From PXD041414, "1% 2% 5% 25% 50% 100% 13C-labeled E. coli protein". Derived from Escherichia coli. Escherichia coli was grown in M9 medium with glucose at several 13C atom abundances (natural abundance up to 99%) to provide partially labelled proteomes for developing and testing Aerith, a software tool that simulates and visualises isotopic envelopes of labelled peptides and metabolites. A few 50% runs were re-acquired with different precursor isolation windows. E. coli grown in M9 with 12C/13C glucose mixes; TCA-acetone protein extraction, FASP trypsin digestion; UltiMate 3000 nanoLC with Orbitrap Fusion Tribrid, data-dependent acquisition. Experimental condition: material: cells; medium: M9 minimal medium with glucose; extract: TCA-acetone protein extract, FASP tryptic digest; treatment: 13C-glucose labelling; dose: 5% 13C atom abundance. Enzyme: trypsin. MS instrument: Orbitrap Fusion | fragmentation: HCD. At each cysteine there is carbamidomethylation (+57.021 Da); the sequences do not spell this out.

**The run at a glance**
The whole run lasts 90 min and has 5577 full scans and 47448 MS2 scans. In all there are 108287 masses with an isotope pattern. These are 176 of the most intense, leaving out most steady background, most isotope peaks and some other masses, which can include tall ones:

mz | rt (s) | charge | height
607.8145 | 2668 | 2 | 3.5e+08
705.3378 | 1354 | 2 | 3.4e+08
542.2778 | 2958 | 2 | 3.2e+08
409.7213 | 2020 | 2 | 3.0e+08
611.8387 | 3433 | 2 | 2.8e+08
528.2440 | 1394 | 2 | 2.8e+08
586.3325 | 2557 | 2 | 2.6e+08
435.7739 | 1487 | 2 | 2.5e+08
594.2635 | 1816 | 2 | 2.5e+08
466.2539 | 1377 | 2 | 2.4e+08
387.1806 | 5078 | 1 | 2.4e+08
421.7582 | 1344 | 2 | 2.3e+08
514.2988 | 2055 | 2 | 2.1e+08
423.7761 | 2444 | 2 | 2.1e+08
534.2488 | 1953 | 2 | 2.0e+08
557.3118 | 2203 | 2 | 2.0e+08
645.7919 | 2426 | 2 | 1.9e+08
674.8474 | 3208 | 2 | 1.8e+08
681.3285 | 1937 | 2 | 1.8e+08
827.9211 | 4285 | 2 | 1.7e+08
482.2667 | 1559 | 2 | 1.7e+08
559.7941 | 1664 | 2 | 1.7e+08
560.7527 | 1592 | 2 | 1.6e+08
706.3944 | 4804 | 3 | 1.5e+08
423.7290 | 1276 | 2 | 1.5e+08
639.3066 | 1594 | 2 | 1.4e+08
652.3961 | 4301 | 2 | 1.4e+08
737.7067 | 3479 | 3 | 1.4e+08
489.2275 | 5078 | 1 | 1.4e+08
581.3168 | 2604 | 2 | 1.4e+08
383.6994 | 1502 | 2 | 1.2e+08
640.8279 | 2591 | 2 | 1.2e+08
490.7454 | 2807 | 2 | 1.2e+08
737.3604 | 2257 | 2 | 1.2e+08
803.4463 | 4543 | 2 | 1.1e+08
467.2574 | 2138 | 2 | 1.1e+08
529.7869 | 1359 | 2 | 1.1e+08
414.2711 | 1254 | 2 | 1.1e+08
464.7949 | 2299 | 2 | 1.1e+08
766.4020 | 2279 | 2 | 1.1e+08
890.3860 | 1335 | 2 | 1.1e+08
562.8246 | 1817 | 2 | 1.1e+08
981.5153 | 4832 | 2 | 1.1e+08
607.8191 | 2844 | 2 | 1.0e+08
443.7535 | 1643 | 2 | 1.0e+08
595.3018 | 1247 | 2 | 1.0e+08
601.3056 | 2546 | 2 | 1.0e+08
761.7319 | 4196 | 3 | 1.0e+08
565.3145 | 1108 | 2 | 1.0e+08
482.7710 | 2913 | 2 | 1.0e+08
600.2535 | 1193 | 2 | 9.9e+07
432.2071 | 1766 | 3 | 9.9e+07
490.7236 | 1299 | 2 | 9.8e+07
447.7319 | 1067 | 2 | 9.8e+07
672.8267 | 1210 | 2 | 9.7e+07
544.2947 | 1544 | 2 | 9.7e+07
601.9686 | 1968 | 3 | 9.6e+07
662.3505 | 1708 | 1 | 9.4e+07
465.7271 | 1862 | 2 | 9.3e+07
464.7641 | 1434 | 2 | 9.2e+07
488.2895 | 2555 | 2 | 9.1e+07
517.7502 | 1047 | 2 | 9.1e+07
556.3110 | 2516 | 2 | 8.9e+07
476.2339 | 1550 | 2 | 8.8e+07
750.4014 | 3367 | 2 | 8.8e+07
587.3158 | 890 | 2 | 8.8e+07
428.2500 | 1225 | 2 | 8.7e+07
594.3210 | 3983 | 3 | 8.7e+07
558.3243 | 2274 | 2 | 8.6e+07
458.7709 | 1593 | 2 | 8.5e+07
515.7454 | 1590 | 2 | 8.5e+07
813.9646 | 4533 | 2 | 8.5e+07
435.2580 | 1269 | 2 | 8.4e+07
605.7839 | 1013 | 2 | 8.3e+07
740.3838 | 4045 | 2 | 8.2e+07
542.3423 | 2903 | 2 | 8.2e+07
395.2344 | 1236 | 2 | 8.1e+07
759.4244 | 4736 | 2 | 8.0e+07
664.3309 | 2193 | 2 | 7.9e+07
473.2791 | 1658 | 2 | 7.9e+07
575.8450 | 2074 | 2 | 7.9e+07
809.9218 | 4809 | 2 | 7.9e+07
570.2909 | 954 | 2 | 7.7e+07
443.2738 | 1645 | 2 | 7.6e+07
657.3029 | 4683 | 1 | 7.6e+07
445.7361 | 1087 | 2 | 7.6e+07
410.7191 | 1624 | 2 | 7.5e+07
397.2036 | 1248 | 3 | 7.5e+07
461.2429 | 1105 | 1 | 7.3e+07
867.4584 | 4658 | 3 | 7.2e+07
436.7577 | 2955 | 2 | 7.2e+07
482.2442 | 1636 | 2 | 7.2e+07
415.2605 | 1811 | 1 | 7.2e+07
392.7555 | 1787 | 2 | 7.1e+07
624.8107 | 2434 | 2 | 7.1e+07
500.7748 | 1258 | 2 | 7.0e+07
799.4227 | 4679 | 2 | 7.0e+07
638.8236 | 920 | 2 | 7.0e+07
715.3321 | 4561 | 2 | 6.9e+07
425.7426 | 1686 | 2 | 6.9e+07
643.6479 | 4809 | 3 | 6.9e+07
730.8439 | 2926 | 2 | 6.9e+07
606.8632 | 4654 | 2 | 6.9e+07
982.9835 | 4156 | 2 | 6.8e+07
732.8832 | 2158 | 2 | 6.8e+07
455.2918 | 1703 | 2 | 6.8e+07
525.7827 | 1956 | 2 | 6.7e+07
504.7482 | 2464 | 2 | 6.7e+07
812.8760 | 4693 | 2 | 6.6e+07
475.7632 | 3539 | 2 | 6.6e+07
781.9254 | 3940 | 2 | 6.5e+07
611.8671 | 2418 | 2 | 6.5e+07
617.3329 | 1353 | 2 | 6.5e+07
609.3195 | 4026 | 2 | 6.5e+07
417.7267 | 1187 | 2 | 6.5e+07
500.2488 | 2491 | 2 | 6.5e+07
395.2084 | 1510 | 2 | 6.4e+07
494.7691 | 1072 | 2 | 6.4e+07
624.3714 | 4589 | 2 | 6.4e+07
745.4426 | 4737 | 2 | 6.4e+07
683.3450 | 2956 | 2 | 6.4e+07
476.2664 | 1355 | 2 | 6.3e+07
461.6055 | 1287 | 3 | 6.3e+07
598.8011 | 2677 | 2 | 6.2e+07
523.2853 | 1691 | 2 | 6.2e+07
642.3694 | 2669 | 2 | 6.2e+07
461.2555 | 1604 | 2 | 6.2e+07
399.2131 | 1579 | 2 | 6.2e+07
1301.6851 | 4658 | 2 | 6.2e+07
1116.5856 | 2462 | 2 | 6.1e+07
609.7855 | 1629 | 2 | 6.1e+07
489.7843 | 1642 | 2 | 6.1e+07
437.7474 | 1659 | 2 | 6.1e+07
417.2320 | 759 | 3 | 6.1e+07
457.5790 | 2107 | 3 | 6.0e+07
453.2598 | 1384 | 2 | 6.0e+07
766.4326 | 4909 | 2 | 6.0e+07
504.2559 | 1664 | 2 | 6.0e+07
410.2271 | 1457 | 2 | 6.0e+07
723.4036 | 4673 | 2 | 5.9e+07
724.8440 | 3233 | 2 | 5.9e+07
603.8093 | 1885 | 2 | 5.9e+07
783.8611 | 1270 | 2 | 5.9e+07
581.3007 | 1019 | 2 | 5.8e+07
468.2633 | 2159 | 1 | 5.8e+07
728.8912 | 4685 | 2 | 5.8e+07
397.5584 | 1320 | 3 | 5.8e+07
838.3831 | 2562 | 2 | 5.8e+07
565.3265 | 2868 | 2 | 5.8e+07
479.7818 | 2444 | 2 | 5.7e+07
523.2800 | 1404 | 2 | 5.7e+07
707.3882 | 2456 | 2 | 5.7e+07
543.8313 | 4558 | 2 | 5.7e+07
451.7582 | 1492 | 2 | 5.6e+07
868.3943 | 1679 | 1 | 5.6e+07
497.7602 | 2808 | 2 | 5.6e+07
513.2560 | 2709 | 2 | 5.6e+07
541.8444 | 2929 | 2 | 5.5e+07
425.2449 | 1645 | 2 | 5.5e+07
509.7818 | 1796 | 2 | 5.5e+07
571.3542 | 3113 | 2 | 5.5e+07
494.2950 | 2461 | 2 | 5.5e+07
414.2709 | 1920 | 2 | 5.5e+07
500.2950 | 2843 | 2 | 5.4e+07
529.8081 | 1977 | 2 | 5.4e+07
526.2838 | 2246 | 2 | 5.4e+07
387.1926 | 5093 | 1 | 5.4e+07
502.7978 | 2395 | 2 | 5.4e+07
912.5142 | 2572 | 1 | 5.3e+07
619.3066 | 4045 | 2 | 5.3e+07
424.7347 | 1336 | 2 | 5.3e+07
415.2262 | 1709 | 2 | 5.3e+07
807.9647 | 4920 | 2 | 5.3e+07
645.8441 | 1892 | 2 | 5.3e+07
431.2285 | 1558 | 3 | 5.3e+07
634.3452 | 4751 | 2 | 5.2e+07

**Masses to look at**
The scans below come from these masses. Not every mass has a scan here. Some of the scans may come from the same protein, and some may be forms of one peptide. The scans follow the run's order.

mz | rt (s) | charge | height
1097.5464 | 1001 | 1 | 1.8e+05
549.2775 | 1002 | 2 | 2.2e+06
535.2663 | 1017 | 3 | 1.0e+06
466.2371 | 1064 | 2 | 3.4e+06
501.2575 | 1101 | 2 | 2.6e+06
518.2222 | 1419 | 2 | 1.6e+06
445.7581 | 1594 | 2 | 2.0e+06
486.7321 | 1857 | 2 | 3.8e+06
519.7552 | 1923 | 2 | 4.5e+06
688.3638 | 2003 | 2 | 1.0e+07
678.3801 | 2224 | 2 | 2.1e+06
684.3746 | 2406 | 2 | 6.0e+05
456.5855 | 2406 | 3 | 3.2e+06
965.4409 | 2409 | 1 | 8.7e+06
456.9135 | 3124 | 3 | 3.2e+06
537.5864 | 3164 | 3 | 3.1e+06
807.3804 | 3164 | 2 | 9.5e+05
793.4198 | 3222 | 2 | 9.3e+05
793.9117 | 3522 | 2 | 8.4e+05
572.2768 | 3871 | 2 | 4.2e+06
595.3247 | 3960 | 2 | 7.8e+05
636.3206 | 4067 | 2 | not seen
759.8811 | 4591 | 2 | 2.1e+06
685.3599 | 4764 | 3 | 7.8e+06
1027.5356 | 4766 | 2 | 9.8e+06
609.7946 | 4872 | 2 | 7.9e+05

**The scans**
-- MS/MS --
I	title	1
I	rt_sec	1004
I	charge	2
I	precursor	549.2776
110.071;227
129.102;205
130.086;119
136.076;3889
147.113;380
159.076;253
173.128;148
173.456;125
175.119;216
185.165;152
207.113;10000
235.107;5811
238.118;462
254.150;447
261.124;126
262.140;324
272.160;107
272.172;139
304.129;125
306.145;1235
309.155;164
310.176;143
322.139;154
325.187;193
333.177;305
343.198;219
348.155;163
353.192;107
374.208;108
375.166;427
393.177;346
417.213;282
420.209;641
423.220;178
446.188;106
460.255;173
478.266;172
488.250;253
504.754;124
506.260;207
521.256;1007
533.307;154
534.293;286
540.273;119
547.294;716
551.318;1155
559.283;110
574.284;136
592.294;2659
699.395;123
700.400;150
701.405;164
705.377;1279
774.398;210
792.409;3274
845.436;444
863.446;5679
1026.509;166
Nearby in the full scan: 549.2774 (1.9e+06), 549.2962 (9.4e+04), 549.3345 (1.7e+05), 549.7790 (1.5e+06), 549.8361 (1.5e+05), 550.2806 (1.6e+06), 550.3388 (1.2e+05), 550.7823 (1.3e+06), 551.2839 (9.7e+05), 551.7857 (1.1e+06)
ID: AYASLATSADK
Conf.: 99%
From: Dihydroxy-acid dehydratase (ilvD, Q8XAV1)
Fragment ions:
| m/z | ion |
|---|---|
| 207.113 | a2 |
| 235.107 | b2 |
| 863.446 | y9 |
| 136.076 | immonium Y |
| 792.409 | y8 |
| 592.294 | y6 |
| 705.377 | y7 |
| 306.145 | b3 |
| 521.256 | y5 |
| 420.209 | y4 |
| 254.150 | int(ASL-18) |
| 845.436 | y9-18 |
| 375.166 | b4-18 |
| 147.113 | y1 |
| 393.177 | b4 |
| 262.140 | y2 |
| 333.177 | y3 |
| 159.076 | int(AS) |
| 488.250 | b5-18 |
| 343.198 | int(ASLA) |
| 774.398 | y8-18 |
| 506.260 | b5 |
| 129.102 | y1-18 |
| 423.220 | y9-18^2+ |
| 478.266 | a5 |
| 1026.509 | y10 |
| 322.139 | int(YAS) |
| 574.284 | y6-18 |
| 304.129 | int(YAS-18) |
| 504.754 | y10-18^2+ |
| 540.273 | precursor-18^2+ |
| 130.086 | y1-17 |
| 559.283 | b6-18 |
| 272.160 | int(ASL) |
| 353.192 | y7^2+ |

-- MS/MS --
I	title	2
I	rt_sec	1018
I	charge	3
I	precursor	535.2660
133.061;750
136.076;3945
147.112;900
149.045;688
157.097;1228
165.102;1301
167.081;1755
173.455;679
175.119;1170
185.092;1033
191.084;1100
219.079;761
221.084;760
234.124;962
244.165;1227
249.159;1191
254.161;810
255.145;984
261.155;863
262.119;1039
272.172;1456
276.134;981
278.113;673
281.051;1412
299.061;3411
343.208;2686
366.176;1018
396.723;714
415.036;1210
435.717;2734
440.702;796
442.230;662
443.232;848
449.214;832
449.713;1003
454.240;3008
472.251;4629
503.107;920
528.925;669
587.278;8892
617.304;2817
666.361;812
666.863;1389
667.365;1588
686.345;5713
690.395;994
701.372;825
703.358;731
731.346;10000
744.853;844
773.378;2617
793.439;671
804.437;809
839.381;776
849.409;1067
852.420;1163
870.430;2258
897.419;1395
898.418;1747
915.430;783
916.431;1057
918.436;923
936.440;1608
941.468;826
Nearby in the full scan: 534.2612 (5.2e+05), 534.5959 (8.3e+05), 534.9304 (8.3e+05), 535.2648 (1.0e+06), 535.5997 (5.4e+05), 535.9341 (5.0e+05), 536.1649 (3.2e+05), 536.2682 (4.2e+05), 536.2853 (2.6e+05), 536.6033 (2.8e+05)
ID: none found

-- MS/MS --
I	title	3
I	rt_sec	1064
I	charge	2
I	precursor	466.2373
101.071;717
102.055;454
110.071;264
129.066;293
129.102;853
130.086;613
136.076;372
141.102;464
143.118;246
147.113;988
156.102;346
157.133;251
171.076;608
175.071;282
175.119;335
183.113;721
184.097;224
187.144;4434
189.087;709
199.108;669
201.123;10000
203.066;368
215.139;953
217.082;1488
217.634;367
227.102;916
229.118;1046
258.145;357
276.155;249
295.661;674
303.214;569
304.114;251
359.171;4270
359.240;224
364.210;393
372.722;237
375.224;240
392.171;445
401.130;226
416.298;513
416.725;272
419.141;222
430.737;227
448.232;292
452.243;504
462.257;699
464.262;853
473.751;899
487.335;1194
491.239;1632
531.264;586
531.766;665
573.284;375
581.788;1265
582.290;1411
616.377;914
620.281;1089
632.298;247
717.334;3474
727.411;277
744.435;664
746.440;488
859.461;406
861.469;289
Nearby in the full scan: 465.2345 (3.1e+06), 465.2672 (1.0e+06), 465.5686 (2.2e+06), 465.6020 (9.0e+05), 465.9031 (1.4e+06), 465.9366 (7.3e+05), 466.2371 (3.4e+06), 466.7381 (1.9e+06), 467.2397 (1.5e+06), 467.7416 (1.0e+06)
ID: TLPEVCGR
Conf.: 99%
From: Glutamate synthase [NADPH] small chain (gltD, P09832)
Fragment ions:
| m/z | ion |
|---|---|
| 187.144 | a2 |
| 359.171 | y6^2+ |
| 717.334 | y6 |
| 491.239 | y4 |
| 620.281 | y5 |
| 215.139 | b2 |
| 102.055 | immonium E |
| 392.171 | y3 |
| 175.119 | y1 |

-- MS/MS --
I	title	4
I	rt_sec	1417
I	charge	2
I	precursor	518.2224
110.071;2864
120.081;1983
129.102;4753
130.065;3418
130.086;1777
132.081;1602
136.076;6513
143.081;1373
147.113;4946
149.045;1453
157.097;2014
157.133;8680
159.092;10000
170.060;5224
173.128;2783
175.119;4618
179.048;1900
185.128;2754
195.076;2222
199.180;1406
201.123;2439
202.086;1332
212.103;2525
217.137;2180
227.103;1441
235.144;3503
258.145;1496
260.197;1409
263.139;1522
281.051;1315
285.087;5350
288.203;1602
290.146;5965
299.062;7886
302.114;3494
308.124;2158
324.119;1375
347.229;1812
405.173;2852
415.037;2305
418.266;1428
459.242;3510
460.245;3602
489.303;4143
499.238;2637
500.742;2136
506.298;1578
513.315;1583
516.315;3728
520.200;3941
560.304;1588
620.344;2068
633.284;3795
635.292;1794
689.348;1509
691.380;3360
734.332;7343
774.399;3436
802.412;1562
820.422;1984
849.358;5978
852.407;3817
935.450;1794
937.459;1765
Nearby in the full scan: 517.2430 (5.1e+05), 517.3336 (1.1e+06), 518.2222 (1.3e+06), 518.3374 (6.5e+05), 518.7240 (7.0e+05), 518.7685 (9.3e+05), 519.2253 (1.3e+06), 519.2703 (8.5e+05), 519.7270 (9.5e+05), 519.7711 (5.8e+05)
ID: WDTLDDDR
Conf.: 99%
From: Dihydroxy-acid dehydratase (ilvD, Q8XAV1)
Fragment ions:
| m/z | ion |
|---|---|
| 159.092 | immonium W |
| 734.332 | y6 |
| 849.358 | y7 |
| 290.146 | y2 |
| 175.119 | y1 |
| 520.200 | y4 |
| 633.284 | y5 |
| 302.114 | b2 |
| 405.173 | y3 |

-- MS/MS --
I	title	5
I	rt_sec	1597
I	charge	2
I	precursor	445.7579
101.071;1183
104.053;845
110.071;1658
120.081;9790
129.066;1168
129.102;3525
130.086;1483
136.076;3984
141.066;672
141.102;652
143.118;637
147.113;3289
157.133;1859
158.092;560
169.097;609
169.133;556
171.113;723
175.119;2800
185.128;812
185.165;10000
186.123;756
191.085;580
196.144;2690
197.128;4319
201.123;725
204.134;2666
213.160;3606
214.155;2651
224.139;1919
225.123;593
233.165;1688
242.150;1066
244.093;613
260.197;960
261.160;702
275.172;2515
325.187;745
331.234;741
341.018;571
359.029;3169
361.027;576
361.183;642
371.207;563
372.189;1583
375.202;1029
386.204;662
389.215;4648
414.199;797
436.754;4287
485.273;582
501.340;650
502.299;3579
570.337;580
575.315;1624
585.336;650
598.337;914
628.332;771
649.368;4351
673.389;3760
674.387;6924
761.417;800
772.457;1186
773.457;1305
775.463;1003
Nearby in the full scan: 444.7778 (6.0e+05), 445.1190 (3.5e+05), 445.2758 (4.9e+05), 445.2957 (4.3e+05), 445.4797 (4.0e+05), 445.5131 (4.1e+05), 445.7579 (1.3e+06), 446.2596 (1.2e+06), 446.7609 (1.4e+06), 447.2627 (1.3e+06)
ID: QLFLNAGK
Conf.: 99%
From: Dihydroxy-acid dehydratase (ilvD, Q8XAV1)
Fragment ions:
| m/z | ion |
|---|---|
| 120.081 | immonium F |
| 389.215 | b3 |
| 649.368 | y6 |
| 436.754 | precursor-18^2+ |
| 502.299 | b4 |
| 129.102 | y1-18 |
| 147.113 | y1 |
| 204.134 | y2 |
| 214.155 | a2 |
| 275.172 | y3 |
| 224.139 | b2-18 |
| 372.189 | b3-17 |
| 130.086 | y1-17 |
| 101.071 | a1 |
| 242.150 | b2 |
| 375.202 | int(FLN) |
| 598.337 | b5-18 |
| 186.123 | y2-18 |
| 325.187 | y6^2+ |
| 225.123 | b2-17 |
| 485.273 | b4-17 |
| 371.207 | b3-18 |

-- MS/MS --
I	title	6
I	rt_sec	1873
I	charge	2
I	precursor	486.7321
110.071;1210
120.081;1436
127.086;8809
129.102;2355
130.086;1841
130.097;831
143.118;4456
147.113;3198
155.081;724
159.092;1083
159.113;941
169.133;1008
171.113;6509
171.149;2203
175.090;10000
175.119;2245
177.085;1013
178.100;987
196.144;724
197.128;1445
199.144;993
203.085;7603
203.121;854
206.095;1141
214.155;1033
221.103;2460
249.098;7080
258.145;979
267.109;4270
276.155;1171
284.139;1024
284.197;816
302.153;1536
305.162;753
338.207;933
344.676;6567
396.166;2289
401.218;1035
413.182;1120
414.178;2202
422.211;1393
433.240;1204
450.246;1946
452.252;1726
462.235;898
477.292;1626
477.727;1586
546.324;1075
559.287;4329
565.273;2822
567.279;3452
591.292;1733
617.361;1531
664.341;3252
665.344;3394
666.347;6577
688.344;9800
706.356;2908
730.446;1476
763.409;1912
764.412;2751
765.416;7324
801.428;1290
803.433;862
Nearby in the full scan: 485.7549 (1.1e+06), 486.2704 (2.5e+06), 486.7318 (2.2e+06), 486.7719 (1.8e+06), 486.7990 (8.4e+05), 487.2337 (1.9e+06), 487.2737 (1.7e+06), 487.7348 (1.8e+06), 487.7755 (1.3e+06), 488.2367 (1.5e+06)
ID: EHFPWEK
Conf.: 99%
From: S-adenosylmethionine synthase (metK, P0A819)
Fragment ions:
| m/z | ion |
|---|---|
| 688.344 | y5-18 |
| 249.098 | b2-18 |
| 344.676 | y5-18^2+ |
| 559.287 | y4 |
| 267.109 | b2 |
| 147.113 | y1 |
| 706.356 | y5 |
| 129.102 | y1-18 |
| 396.166 | b3-18 |
| 414.178 | b3 |
| 130.086 | y1-17 |
| 477.727 | precursor-18^2+ |
| 120.081 | immonium F |
| 422.211 | y6^2+ |
| 110.071 | immonium H |
| 276.155 | y2 |
| 413.182 | int(PWE) |
| 159.092 | immonium W |
| 258.145 | y2-18 |
| 462.235 | y3 |

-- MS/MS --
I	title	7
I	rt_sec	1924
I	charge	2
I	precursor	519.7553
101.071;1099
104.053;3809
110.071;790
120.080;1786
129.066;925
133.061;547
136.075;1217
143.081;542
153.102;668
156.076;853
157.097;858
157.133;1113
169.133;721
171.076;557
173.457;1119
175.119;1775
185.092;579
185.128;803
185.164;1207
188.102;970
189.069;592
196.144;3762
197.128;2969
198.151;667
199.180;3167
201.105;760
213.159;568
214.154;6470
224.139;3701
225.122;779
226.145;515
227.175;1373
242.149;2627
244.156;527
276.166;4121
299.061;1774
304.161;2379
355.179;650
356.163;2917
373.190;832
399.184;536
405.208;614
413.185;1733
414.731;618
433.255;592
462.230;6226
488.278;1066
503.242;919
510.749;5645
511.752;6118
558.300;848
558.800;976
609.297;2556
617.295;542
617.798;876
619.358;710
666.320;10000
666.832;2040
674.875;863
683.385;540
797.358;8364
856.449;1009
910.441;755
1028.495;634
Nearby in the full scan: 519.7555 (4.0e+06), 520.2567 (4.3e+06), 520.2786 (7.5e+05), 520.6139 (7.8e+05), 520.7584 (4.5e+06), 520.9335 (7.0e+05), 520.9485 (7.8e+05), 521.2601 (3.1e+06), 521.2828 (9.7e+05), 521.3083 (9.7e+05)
ID: QLMGFGETR
Conf.: 99%
From: Glutamate synthase [NADPH] small chain (gltD, P09832)
Fragment ions:
| m/z | ion |
|---|---|
| 666.320 | y6 |
| 797.358 | y7 |
| 214.154 | a2 |
| 462.230 | y4 |
| 510.749 | precursor-18^2+ |
| 276.166 | y2 |
| 104.053 | immonium M |
| 224.139 | b2-18 |
| 356.163 | b3-17 |
| 242.149 | b2 |
| 609.297 | y5 |
| 120.080 | immonium F |
| 175.119 | y1 |
| 413.185 | b4-17 |
| 101.071 | a1 |
| 373.190 | b3 |
| 225.122 | b2-17 |
| 910.441 | y8 |
| 355.179 | b3-18 |
| 405.208 | y3 |
| 189.069 | int(MG) |
| 399.184 | y7^2+ |

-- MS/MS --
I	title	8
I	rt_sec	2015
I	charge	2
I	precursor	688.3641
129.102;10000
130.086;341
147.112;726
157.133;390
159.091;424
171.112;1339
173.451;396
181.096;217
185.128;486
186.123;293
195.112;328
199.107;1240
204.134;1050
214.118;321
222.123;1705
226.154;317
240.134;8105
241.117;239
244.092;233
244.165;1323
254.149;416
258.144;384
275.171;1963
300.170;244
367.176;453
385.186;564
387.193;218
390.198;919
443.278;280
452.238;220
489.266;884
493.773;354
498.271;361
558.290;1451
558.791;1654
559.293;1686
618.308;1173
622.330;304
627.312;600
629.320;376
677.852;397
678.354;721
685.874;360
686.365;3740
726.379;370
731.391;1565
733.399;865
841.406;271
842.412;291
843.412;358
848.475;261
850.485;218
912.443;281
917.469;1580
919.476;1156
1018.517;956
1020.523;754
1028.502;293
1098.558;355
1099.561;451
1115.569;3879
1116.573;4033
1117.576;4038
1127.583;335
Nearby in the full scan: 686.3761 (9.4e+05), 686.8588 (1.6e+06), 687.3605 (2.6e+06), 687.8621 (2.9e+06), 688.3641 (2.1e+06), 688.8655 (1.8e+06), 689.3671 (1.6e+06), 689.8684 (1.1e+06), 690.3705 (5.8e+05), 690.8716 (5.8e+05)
ID: unassigned
Several fragments fit a peptide of similar m/z: EKPTWLEVDAGK, 2+, precursor 686.86. Ions: y1 147.112, y2 204.134, b2 258.144, y3 275.171, y4 390.198, y5 489.266, y6 618.308, y7 731.391, y8 917.469, y9 1018.517, y10 1115.569

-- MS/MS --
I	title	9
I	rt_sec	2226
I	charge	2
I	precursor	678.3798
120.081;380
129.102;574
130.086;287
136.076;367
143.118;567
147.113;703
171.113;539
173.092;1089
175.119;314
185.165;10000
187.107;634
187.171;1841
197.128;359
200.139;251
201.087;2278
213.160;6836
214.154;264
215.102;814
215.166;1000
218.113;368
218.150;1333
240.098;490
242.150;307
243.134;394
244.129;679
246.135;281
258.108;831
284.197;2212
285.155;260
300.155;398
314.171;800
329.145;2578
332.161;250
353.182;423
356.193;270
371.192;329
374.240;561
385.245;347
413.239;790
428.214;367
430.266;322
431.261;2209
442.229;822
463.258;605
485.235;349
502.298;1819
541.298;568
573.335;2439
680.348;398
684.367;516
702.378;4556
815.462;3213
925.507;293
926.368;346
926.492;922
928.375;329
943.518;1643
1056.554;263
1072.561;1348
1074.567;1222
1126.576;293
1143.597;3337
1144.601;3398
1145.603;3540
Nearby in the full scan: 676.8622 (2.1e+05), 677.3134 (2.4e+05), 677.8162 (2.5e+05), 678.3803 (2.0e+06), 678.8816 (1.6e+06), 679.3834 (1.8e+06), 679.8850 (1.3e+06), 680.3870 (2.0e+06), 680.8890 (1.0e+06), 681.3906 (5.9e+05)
ID: LVAEQIEAAGGVAK
Conf.: 99%
From: Dihydroxy-acid dehydratase (ilvD, Q8XAV1)
Fragment ions:
| m/z | ion |
|---|---|
| 185.165 | a2 |
| 213.160 | b2 |
| 702.378 | y8 |
| 1145.603 | y12 M+2 |
| 1144.601 | y12 M+1 |
| 1143.597 | y12 |
| 815.462 | y9 |
| 329.145 | int(AEQ) |
| 573.335 | y7 |
| 201.087 | int(AE) |
| 284.197 | b3 |
| 431.261 | y5 |
| 502.298 | y6 |
| 943.518 | y10 |
| 1072.561 | y11 |
| 218.150 | y2 |
| 173.092 | int(AE-28) |
| 926.492 | y10-17 |
| 258.108 | int(EQ) |
| 442.229 | int(AEQI) |
| 314.171 | int(IEA) |
| 413.239 | b4 |
| 147.113 | y1 |
| 463.258 | y10-18^2+ |
| 129.102 | y1-18 |
| 541.298 | b5 |
| 143.118 | int(VA-28) |
| 374.240 | y4 |
| 171.113 | int(VA) |
| 684.367 | y8-18 |
| 240.098 | int(EQ-18) |
| 353.182 | int(EQI-18) |
| 300.155 | int(VAE) |
| 243.134 | int(IE) |
| 428.214 | int(VAEQ) |
| 385.245 | a4 |
| 371.192 | int(EQI) |
| 242.150 | int(QI) |
| 925.507 | b9 |
| 1126.576 | y12-17 |
| 130.086 | y1-17 |
| 214.154 | int(QI-28) |
| 285.155 | int(AGGV) |
| 200.139 | y2-18 |

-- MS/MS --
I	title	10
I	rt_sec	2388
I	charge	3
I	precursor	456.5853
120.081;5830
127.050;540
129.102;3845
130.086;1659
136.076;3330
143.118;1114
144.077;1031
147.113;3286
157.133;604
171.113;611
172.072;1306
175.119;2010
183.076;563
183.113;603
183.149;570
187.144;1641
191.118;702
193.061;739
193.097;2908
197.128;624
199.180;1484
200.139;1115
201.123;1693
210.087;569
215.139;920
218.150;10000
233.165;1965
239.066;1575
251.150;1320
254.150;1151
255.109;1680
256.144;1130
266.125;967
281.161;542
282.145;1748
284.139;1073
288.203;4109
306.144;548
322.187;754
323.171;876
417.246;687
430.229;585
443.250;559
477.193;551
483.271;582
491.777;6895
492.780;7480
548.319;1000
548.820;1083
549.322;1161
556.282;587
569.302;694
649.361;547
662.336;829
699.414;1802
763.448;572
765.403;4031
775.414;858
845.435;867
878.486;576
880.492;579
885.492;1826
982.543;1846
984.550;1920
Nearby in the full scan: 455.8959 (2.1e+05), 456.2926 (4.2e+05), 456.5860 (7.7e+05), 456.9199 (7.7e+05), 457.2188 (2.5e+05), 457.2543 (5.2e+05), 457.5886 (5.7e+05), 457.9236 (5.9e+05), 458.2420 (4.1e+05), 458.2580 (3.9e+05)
ID: NGTLPWLRPDAK
Conf.: 99%
From: S-adenosylmethionine synthase (metK, P0A819)
Fragment ions:
| m/z | ion |
|---|---|
| 218.150 | y2 |
| 491.777 | y8^2+ |
| 765.403 | int(PWLRPD) |
| 129.102 | y1-18 |
| 147.113 | y1 |
| 982.543 | y8 |
| 885.492 | y7 |
| 699.414 | y6 |
| 201.123 | y2-17 |
| 255.109 | b3-18 |
| 130.086 | y1-17 |
| 172.072 | b2 |
| 549.322 | y9^2+ M+2 |
| 200.139 | y2-18 |
| 548.820 | y9^2+ M+1 |
| 144.077 | a2 |
| 548.319 | y9^2+ |
| 569.302 | y5-17 |
| 430.229 | y4 |
| 443.250 | y7^2+ |

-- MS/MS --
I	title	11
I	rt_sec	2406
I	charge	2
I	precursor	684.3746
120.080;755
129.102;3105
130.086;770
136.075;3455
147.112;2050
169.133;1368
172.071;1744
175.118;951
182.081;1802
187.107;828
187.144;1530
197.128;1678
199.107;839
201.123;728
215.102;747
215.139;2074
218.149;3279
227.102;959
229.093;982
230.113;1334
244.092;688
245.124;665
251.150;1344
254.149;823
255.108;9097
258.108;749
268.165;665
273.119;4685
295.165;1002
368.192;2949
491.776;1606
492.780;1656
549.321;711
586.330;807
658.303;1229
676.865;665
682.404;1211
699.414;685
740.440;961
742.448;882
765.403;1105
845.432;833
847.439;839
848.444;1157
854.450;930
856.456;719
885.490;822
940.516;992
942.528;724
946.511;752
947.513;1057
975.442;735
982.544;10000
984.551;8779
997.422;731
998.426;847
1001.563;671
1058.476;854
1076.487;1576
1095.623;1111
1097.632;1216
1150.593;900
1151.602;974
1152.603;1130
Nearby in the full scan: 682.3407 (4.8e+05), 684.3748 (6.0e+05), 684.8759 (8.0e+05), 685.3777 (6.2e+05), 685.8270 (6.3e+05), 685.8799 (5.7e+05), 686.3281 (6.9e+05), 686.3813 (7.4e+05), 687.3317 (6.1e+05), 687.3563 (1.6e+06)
Same neutral mass as scan 10, in a different charge state and at about the same time. Recurring here: that scan's b2, y1, y2, y6, y7, y8 and y8^2+.
ID: NGTLPWLRPDAK
Conf.: 99%
From: S-adenosylmethionine synthase (metK, P0A819)
Fragment ions:
| m/z | ion |
|---|---|
| 982.544 | y8 |
| 255.108 | b3-18 |
| 273.119 | b3 |
| 218.149 | y2 |
| 129.102 | y1-18 |
| 368.192 | b4-18 |
| 215.139 | int(TL) |
| 147.112 | y1 |
| 172.071 | b2 |
| 197.128 | int(TL-18) |
| 491.776 | y8^2+ |
| 187.144 | int(TL-28) |
| 1152.603 | b10 M+2 |
| 1095.623 | y9 |
| 765.403 | int(PWLRPD) |
| 1151.602 | b10 M+1 |
| 1150.593 | b10 |
| 885.490 | y7 |
| 586.330 | y5 |
| 130.086 | y1-17 |
| 201.123 | y2-17 |
| 699.414 | y6 |
| 245.124 | a3 |

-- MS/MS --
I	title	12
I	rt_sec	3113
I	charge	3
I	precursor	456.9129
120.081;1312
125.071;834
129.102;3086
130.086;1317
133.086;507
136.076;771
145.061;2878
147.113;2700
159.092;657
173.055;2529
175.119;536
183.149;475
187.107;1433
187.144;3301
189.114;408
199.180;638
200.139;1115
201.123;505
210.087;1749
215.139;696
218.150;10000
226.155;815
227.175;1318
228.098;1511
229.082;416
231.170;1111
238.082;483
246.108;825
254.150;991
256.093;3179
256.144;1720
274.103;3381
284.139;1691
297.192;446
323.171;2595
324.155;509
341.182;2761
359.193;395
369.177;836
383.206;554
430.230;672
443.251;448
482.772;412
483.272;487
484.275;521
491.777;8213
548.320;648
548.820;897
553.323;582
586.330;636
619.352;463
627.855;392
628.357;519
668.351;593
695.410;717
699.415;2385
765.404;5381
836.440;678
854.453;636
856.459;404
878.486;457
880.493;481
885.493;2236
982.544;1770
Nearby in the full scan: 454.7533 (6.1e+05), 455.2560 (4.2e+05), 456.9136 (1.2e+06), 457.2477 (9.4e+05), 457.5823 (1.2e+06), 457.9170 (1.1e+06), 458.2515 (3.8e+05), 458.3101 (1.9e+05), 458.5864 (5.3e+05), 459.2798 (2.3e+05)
Against scan 11, this peptide measures about 0.98 Da heavier. Shared peaks include that scan's y1, y2, y5, y6, y7, y8 and y8^2+. Moved by the same mass: that scan's b2 to 173.055, b3 to 274.103.
ID: N[Deamidated]GTLPWLRPDAK
Conf.: 98%
From: S-adenosylmethionine synthase (metK, P0A819)
Fragment ions:
| m/z | ion |
|---|---|
| 218.150 | y2 |
| 491.777 | y8^2+ |
| 765.404 | int(PWLRPD) |
| 274.103 | b3 |
| 187.144 | int(TL-28) |
| 256.093 | b3-18 |
| 129.102 | y1-18 |
| 145.061 | a2 |
| 147.113 | y1 |
| 173.055 | b2 |
| 699.415 | y6 |
| 885.493 | y7 |
| 982.544 | y8 |
| 256.144 | int(PW-28) |
| 284.139 | int(PW) |
| 130.086 | y1-17 |
| 200.139 | y2-18 |
| 369.177 | b4-18 |
| 246.108 | a3 |
| 215.139 | int(TL) |
| 430.230 | y4 |
| 159.092 | immonium W |
| 548.320 | y9^2+ |
| 586.330 | y5 |
| 553.323 | int(PWLR) |
| 201.123 | y2-17 |
| 483.272 | y8-18^2+ M+1 |
| 443.251 | y7^2+ |
| 482.772 | y8-18^2+ |

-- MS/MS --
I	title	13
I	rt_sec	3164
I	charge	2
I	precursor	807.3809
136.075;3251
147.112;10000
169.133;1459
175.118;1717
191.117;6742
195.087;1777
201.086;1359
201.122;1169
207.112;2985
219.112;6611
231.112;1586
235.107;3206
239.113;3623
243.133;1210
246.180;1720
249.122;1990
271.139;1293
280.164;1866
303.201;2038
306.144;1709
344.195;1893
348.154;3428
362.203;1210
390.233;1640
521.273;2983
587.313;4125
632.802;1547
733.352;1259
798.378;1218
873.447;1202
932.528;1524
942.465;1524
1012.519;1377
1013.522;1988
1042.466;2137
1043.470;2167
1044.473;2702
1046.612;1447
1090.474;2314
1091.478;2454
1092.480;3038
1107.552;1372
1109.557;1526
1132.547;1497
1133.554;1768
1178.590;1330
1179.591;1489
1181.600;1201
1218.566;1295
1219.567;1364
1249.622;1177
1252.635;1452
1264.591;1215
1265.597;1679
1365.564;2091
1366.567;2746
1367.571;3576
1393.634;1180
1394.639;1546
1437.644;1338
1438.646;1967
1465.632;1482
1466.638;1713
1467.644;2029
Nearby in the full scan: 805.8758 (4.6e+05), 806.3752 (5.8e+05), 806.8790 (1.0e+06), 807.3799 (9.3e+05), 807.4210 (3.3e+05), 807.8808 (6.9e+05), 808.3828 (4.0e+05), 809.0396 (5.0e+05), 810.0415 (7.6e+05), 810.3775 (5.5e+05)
ID: AFEMGWRPDMSGVK at M+3
Conf.: 99%
From: Glutamate synthase [NADPH] small chain (gltD, P09832)
Fragment ions:
| m/z | ion |
|---|---|
| 147.112 | y1 |
| 191.117 | a2 |
| 219.112 | b2 |
| 1367.571 | b12 M+2 |
| 348.154 | b3 |
| 1092.480 | b9 M+2 |
| 521.273 | y5 |
| 1366.567 | b12 M+1 |
| 1091.478 | b9 M+1 |
| 1090.474 | b9 |
| 1365.564 | b12 |
| 303.201 | y3 |
| 1133.554 | y10 M+1 |
| 246.180 | y2 |
| 390.233 | y4 |
| 1132.547 | y10 |
| 733.352 | y7 |

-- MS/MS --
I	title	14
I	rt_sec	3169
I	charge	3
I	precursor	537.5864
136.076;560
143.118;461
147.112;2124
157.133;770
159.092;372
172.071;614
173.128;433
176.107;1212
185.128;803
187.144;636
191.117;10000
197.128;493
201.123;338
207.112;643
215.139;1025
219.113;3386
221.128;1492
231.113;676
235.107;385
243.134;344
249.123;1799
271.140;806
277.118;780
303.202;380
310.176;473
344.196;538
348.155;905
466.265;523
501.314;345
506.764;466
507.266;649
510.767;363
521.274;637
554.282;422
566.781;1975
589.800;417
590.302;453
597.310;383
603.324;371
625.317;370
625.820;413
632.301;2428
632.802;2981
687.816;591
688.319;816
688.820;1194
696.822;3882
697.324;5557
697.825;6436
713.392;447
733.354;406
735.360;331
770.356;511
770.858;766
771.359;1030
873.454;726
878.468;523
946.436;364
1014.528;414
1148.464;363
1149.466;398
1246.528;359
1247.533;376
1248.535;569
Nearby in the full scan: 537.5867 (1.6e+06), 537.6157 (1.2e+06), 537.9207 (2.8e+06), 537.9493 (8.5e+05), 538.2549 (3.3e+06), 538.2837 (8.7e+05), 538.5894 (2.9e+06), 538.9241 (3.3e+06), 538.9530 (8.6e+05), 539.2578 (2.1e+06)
ID: AFEMGWRPDMSGVK
Conf.: 99%
From: Glutamate synthase [NADPH] small chain (gltD, P09832)
Fragment ions:
| m/z | ion |
|---|---|
| 191.117 | a2 |
| 697.825 | y12^2+ M+2 |
| 697.324 | y12^2+ M+1 |
| 696.822 | y12^2+ |
| 219.113 | b2 |
| 632.802 | y11^2+ M+1 |
| 632.301 | y11^2+ |
| 147.112 | y1 |
| 566.781 | y10^2+ |
| 688.820 | y12-18^2+ M+2 |
| 771.359 | y13^2+ M+2 |
| 348.155 | b3 |
| 688.319 | y12-18^2+ M+1 |
| 770.858 | y13^2+ M+1 |
| 521.274 | y5 |
| 687.816 | y12-18^2+ |
| 770.356 | y13^2+ |
| 733.354 | y7 |
| 303.202 | y3 |
| 159.092 | immonium W |

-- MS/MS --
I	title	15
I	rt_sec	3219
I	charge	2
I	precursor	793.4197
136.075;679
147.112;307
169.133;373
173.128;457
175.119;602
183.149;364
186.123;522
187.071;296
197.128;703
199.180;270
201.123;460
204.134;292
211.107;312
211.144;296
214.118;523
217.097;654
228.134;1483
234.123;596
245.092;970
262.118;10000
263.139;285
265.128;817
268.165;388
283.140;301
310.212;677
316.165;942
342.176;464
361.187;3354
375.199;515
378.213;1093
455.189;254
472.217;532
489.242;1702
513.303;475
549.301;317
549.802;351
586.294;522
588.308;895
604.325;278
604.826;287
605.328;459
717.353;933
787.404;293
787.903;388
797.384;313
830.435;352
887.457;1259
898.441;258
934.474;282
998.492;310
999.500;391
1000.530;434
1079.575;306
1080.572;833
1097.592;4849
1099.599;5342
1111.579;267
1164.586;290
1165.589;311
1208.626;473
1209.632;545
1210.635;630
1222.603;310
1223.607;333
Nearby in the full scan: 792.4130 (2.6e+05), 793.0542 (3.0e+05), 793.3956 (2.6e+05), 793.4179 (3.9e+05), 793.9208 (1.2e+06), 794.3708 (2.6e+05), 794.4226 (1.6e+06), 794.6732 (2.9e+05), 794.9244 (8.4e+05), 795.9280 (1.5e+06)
ID: FNVQPLGIEVNGNGK
Conf.: 99%
From: Glutamate synthase [NADPH] small chain (gltD, P09832)
Fragment ions:
| m/z | ion |
|---|---|
| 262.118 | b2 |
| 1097.592 | b10 |
| 361.187 | b3 |
| 489.242 | b4 |
| 228.134 | int(VQ) |
| 887.457 | y9 |
| 245.092 | b2-17 |
| 717.353 | y7 |
| 588.308 | y6 |
| 1080.572 | b10-17 |
| 1210.635 | y12-17 M+2 |
| 234.123 | a2 |
| 1209.632 | y12-17 M+1 |
| 472.217 | b4-17 |
| 214.118 | int(NV) |
| 186.123 | y2-18 |
| 586.294 | b5 |
| 375.199 | y4 |
| 1208.626 | y12-17 |
| 342.176 | int(NVQ) |
| 1000.530 | y10 |
| 268.165 | int(PLG) |
| 183.149 | int(PL-28) |
| 830.435 | y8 |
| 549.802 | y11^2+ M+1 |
| 549.301 | y11^2+ |
| 147.112 | y1 |
| 1079.575 | b10-18 |
| 211.144 | int(PL) |
| 204.134 | y2 |
| 604.826 | y12-18^2+ M+1 |
| 604.325 | y12-18^2+ |

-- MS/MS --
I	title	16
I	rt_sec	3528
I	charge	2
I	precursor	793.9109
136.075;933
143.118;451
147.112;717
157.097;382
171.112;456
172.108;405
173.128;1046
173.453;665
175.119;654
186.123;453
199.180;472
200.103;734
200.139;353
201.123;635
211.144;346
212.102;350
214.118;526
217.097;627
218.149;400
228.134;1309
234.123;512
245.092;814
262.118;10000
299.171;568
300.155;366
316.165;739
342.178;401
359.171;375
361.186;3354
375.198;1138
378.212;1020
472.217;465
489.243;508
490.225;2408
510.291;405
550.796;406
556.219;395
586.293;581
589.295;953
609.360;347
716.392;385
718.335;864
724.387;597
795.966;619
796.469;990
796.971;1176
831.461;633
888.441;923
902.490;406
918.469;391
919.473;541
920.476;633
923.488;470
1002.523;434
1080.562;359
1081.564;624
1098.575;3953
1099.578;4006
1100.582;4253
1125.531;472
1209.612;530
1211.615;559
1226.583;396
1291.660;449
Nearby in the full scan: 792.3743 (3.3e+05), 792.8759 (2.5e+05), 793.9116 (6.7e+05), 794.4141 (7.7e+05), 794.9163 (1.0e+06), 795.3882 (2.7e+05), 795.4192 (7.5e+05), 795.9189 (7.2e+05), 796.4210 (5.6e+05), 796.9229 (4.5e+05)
Compared with scan 15, the neutral mass is about 0.98 Da heavier. The peaks in common include scan 15's b2, b3, b4, b5, y1 and y4. Shifted by that mass: that scan's y6 to 589.295, y7 to 718.335, y9 to 888.441.
ID: FNVQPLGIEVN[Deamidated]GNGK
Conf.: 98%
From: Glutamate synthase [NADPH] small chain (gltD, P09832)
Fragment ions:
| m/z | ion |
|---|---|
| 262.118 | b2 |
| 1100.582 | y11 M+2 |
| 1099.578 | y11 M+1 |
| 1098.575 | y11 |
| 361.186 | b3 |
| 490.225 | y5 |
| 228.134 | int(VQ) |
| 375.198 | y4 |
| 589.295 | y6 |
| 888.441 | y9 |
| 718.335 | y7 |
| 245.092 | b2-17 |
| 147.112 | y1 |
| 586.293 | b5 |
| 1209.612 | y12-17 |
| 214.118 | int(NV) |
| 234.123 | a2 |
| 489.243 | b4 |
| 472.217 | b4-17 |
| 171.112 | int(LG) |
| 186.123 | y2-18 |
| 143.118 | int(LG-28) |
| 510.291 | int(PLGIE) |
| 342.178 | int(NVQ) |
| 300.155 | int(GIE) |
| 1080.562 | b10-17 |
| 200.139 | int(VQ-28) |
| 609.360 | int(PLGIEV) |
| 211.144 | int(PL) |

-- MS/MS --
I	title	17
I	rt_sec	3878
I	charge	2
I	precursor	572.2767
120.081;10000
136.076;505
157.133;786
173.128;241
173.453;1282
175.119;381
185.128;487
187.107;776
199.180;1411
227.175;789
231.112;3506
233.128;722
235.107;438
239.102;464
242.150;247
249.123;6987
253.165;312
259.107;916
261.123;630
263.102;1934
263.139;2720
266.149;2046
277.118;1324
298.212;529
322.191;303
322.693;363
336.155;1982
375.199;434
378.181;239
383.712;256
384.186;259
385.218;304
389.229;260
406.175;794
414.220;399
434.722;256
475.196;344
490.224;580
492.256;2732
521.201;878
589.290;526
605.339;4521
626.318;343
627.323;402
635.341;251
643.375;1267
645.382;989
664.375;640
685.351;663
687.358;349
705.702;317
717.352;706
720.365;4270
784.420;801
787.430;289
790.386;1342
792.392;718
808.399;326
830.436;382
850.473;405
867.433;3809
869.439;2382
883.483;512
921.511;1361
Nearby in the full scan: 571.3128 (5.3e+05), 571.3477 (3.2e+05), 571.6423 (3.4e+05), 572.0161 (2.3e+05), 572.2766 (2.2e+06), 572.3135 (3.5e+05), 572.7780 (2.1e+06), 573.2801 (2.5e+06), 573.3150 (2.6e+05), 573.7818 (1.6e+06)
ID: EFFDLRPYG
Conf.: 99%
From: S-adenosylmethionine synthase (metK, P0A819)
Fragment ions:
| m/z | ion |
|---|---|
| 120.081 | immonium F |
| 249.123 | a2 |
| 605.339 | y5 |
| 720.365 | y6 |
| 867.433 | y7 |
| 492.256 | y4 |
| 336.155 | y3 |
| 263.102 | int(FD) |
| 790.386 | b6-18 |
| 277.118 | b2 |
| 259.107 | b2-18 |
| 521.201 | b4-18 |
| 406.175 | b3-18 |
| 233.128 | int(PY-28) |
| 261.123 | int(PY) |
| 136.076 | immonium Y |
| 239.102 | y2 |
| 235.107 | int(FD-28) |
| 808.399 | b6 |
| 385.218 | int(DLR) |

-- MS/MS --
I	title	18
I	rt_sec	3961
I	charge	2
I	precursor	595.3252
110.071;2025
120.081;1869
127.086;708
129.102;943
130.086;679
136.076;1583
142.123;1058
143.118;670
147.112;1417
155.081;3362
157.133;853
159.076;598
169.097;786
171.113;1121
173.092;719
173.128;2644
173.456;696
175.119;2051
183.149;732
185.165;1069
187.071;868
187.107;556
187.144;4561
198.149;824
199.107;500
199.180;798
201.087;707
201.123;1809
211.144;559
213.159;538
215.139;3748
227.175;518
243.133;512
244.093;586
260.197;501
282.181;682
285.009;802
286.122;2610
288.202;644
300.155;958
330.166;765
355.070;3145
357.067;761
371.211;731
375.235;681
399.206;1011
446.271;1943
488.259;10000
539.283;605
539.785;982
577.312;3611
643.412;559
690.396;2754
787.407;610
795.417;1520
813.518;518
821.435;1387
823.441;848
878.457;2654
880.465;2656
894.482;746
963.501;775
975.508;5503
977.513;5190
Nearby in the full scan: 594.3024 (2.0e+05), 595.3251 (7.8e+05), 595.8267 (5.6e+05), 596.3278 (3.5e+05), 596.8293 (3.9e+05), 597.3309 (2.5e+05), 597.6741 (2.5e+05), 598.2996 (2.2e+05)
ID: ITPGMLMASLR
Conf.: 99%
From: Dihydroxy-acid dehydratase (ilvD, Q8XAV1)
Fragment ions:
| m/z | ion |
|---|---|
| 488.259 | y9^2+ |
| 975.508 | y9 |
| 187.144 | a2 |
| 215.139 | b2 |
| 577.312 | y5 |
| 155.081 | int(PG) |
| 690.396 | y6 |
| 878.457 | y8 |
| 173.128 | int(SL-28) |
| 286.122 | int(PGM) |
| 175.119 | y1 |
| 446.271 | y4 |
| 201.123 | int(SL) |
| 821.435 | y7 |
| 171.113 | int(TP-28) |
| 399.206 | int(PGML) |
| 127.086 | int(PG-28) |
| 375.235 | y3 |
| 288.202 | y2 |
| 159.076 | int(AS) |
| 199.107 | int(TP) |

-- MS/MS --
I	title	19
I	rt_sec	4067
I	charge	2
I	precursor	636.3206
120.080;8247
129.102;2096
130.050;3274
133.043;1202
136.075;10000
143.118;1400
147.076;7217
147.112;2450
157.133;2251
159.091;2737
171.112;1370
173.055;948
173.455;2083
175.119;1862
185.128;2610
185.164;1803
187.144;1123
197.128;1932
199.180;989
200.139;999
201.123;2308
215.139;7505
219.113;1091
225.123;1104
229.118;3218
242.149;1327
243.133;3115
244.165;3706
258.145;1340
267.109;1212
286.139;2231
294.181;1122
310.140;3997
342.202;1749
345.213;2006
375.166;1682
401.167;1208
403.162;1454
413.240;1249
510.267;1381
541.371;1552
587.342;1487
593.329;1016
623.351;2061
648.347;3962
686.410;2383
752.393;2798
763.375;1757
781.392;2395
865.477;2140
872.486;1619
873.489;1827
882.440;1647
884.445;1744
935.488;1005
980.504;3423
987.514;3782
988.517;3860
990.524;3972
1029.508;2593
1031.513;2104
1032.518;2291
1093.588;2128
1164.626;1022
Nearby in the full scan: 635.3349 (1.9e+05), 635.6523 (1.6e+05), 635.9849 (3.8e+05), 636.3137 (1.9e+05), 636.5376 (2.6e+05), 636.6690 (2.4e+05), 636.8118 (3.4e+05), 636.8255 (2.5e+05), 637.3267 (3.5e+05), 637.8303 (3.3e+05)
ID: EIFTGMGIEFK
Conf.: 99%
From: Glutamate synthase [NADPH] small chain (gltD, P09832)
Fragment ions:
| m/z | ion |
|---|---|
| 120.080 | immonium F |
| 215.139 | a2 |
| 243.133 | b2 |
| 1029.508 | y9 |
| 147.112 | y1 |
| 781.392 | y7 |
| 129.102 | y1-18 |
| 763.375 | y7-18 |
| 882.440 | y8 |
| 294.181 | y2 |
| 225.123 | b2-18 |
| 593.329 | y5 |

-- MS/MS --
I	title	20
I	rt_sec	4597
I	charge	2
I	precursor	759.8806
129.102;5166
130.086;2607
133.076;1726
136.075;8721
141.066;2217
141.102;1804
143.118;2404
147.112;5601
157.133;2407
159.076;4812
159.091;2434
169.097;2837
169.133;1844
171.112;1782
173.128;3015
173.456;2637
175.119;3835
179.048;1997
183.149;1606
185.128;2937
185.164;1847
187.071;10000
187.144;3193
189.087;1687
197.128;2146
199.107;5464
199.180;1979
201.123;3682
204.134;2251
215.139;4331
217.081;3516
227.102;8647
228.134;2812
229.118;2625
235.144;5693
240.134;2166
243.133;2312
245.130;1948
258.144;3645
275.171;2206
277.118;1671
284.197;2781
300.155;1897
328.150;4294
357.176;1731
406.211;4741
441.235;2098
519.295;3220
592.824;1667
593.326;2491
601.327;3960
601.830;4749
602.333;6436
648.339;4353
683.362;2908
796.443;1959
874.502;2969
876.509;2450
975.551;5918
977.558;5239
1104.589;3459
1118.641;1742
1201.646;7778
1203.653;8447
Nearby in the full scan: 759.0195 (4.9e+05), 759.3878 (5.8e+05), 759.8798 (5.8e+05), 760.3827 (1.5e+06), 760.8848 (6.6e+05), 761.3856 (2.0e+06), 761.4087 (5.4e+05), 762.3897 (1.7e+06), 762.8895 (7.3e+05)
ID: GEMPETLLEIMQK
Conf.: 99%
From: Universal stress protein D (uspD, P67090)
Fragment ions:
| m/z | ion |
|---|---|
| 187.071 | b2 |
| 1201.646 | y10 |
| 602.333 | y10^2+ M+2 |
| 975.551 | y8 |
| 147.112 | y1 |
| 129.102 | y1-18 |
| 159.076 | a2 |
| 601.830 | y10^2+ M+1 |
| 406.211 | y3 |
| 648.339 | y5 |
| 328.150 | int(PET) |
| 601.327 | y10^2+ |
| 258.144 | y2-17 |
| 1104.589 | y9 |
| 519.295 | y4 |
| 874.502 | y7 |
| 683.362 | int(PETLLE) |
| 130.086 | y1-17 |
| 275.171 | y2 |
| 441.235 | int(PETL) |

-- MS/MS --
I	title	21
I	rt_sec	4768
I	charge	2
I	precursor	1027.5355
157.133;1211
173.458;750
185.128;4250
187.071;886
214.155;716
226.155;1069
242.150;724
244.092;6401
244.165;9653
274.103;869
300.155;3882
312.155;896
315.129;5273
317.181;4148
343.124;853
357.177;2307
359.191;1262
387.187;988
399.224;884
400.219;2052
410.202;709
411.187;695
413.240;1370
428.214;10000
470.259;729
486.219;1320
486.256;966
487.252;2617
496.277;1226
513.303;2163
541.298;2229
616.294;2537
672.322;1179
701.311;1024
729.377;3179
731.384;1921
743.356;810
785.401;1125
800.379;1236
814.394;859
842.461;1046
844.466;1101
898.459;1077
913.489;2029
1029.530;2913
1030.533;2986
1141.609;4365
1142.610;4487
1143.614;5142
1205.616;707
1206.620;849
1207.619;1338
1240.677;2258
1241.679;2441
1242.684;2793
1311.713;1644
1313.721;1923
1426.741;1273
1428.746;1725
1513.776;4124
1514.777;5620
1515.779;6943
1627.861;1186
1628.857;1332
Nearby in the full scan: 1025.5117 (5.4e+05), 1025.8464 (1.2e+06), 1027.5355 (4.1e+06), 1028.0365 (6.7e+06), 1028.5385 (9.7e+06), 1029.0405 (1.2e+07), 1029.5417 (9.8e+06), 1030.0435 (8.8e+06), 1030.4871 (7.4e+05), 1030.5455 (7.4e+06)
ID: IADQISDAVLDAILEQDPK
Conf.: 99%
From: S-adenosylmethionine synthase (metK, P0A819)
Fragment ions:
| m/z | ion |
|---|---|
| 428.214 | b4 |
| 244.165 | y2 |
| 1515.779 | y14 M+2 |
| 244.092 | int(DQ) |
| 1514.777 | y14 M+1 |
| 315.129 | int(ADQ) |
| 1143.614 | y10 M+2 |
| 1142.610 | y10 M+1 |
| 1141.609 | y10 |
| 185.128 | b2 |
| 1513.776 | y14 |
| 300.155 | b3 |
| 729.377 | y6 |
| 1242.684 | y11 M+2 |
| 487.252 | y4 |
| 616.294 | y5 |
| 1241.679 | y11 M+1 |
| 357.177 | int(DQI) |
| 1240.677 | y11 |
| 541.298 | b5 |
| 513.303 | a5 |
| 400.219 | a4 |
| 1311.713 | y12 |
| 413.240 | int(LDAI) |
| 486.219 | int(LEQD) |
| 1426.741 | y13 |
| 359.191 | y3 |
| 157.133 | a2 |
| 226.155 | y2-18 |
| 842.461 | y7 |
| 387.187 | int(ISDA) |
| 187.071 | int(AD) |
| 399.224 | int(DAVL) |
| 274.103 | int(SDA) |
| 814.394 | b8 |
| 743.356 | b7 |
| 242.150 | int(QI) |
| 214.155 | int(QI-28) |
| 410.202 | b4-18 |
| 411.187 | b4-17 |

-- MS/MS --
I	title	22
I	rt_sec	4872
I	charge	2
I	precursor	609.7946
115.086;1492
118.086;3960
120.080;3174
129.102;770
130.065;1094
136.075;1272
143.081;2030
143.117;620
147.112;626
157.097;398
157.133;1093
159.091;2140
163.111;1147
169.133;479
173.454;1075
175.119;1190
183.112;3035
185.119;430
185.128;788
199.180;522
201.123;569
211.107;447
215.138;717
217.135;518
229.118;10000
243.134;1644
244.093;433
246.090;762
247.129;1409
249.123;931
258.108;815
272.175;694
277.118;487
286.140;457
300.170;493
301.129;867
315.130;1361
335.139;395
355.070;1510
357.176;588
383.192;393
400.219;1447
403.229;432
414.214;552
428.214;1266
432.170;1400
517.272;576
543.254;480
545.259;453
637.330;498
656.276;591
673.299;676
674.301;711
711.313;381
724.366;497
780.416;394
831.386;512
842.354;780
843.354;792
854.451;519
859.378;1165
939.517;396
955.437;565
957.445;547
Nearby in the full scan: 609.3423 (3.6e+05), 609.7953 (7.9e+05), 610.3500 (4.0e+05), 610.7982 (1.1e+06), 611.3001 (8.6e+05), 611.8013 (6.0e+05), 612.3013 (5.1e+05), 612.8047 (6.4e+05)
ID: AADGIMNWLEV
Conf.: 99%
From: Glutamate synthase [NADPH] small chain (gltD, P09832)
Fragment ions:
| m/z | ion |
|---|---|
| 229.118 | y2-18 |
| 118.086 | y1 |
| 159.091 | immonium W |
| 143.081 | b2 |
| 243.134 | int(LE) |
| 115.086 | a2 |
| 400.219 | a5 |
| 247.129 | y2 |
| 432.170 | int(MNW) |
| 315.130 | b4 |
| 428.214 | b5 |
| 859.378 | b8 |
| 301.129 | int(NW) |
| 258.108 | b3 |
| 843.354 | b8-17 M+1 |
| 842.354 | b8-17 |
| 246.090 | int(MN) |
| 215.138 | int(LE-28) |
| 272.175 | int(WL-28) |
| 673.299 | b7 |
| 656.276 | b7-17 |
| 357.176 | int(ADGI) |
| 955.437 | b9-17 |
| 414.214 | int(NWL) |
| 831.386 | a8 |
| 300.170 | int(WL) |
| 543.254 | int(NWLE) |
| 286.140 | int(DGI) |
| 244.093 | int(ADG) |

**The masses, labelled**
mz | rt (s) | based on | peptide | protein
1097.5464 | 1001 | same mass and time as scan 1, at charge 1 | AYASLATSADK | ilvD
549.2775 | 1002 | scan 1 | AYASLATSADK | ilvD
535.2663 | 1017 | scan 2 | unassigned | -
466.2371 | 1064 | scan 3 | TLPEVCGR | gltD
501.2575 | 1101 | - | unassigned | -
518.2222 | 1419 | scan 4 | WDTLDDDR | ilvD
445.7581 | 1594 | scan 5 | QLFLNAGK | ilvD
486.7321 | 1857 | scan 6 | EHFPWEK | metK
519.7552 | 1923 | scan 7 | QLMGFGETR | gltD
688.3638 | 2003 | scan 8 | unassigned | -
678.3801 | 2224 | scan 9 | LVAEQIEAAGGVAK | ilvD
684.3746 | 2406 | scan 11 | NGTLPWLRPDAK | metK
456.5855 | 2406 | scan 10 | NGTLPWLRPDAK | metK
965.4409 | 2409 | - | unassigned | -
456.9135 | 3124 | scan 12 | N[Deamidated]GTLPWLRPDAK | metK
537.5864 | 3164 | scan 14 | AFEMGWRPDMSGVK | gltD
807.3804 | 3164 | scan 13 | AFEMGWRPDMSGVK at M+3 | gltD
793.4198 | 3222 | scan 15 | FNVQPLGIEVNGNGK | gltD
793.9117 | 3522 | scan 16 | FNVQPLGIEVN[Deamidated]GNGK | gltD
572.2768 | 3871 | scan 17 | EFFDLRPYG | metK
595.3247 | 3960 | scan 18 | ITPGMLMASLR | ilvD
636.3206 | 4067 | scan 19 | EIFTGMGIEFK | gltD
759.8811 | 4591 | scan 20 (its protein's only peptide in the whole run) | GEMPETLLEIMQK | uspD (rests on one peptide)
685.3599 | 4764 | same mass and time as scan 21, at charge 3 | IADQISDAVLDAILEQDPK | metK
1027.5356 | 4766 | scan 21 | IADQISDAVLDAILEQDPK | metK
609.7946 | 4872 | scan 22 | AADGIMNWLEV | gltD

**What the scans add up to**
- Scans 1, 4, 5, 9 and 18: 5 peptides of Dihydroxy-acid dehydratase (ilvD, Q8XAV1). These scans cover residues 59-72, 125-135, 230-237, 397-404 and 595-605 of its 616 residues.
- Scans 3, 7, 13, 14, 15, 16, 19 and 22: 6 peptides of Glutamate synthase [NADPH] small chain (gltD, P09832). These scans cover residues 89-96, 130-143, 204-214, 270-278, 344-358 and 462-472 of its 472 residues.
- Scans 6, 10, 11, 12, 17 and 21: 4 peptides of S-adenosylmethionine synthase (metK, P0A819). These scans cover residues 19-37, 155-166, 332-340 and 364-370 of its 384 residues.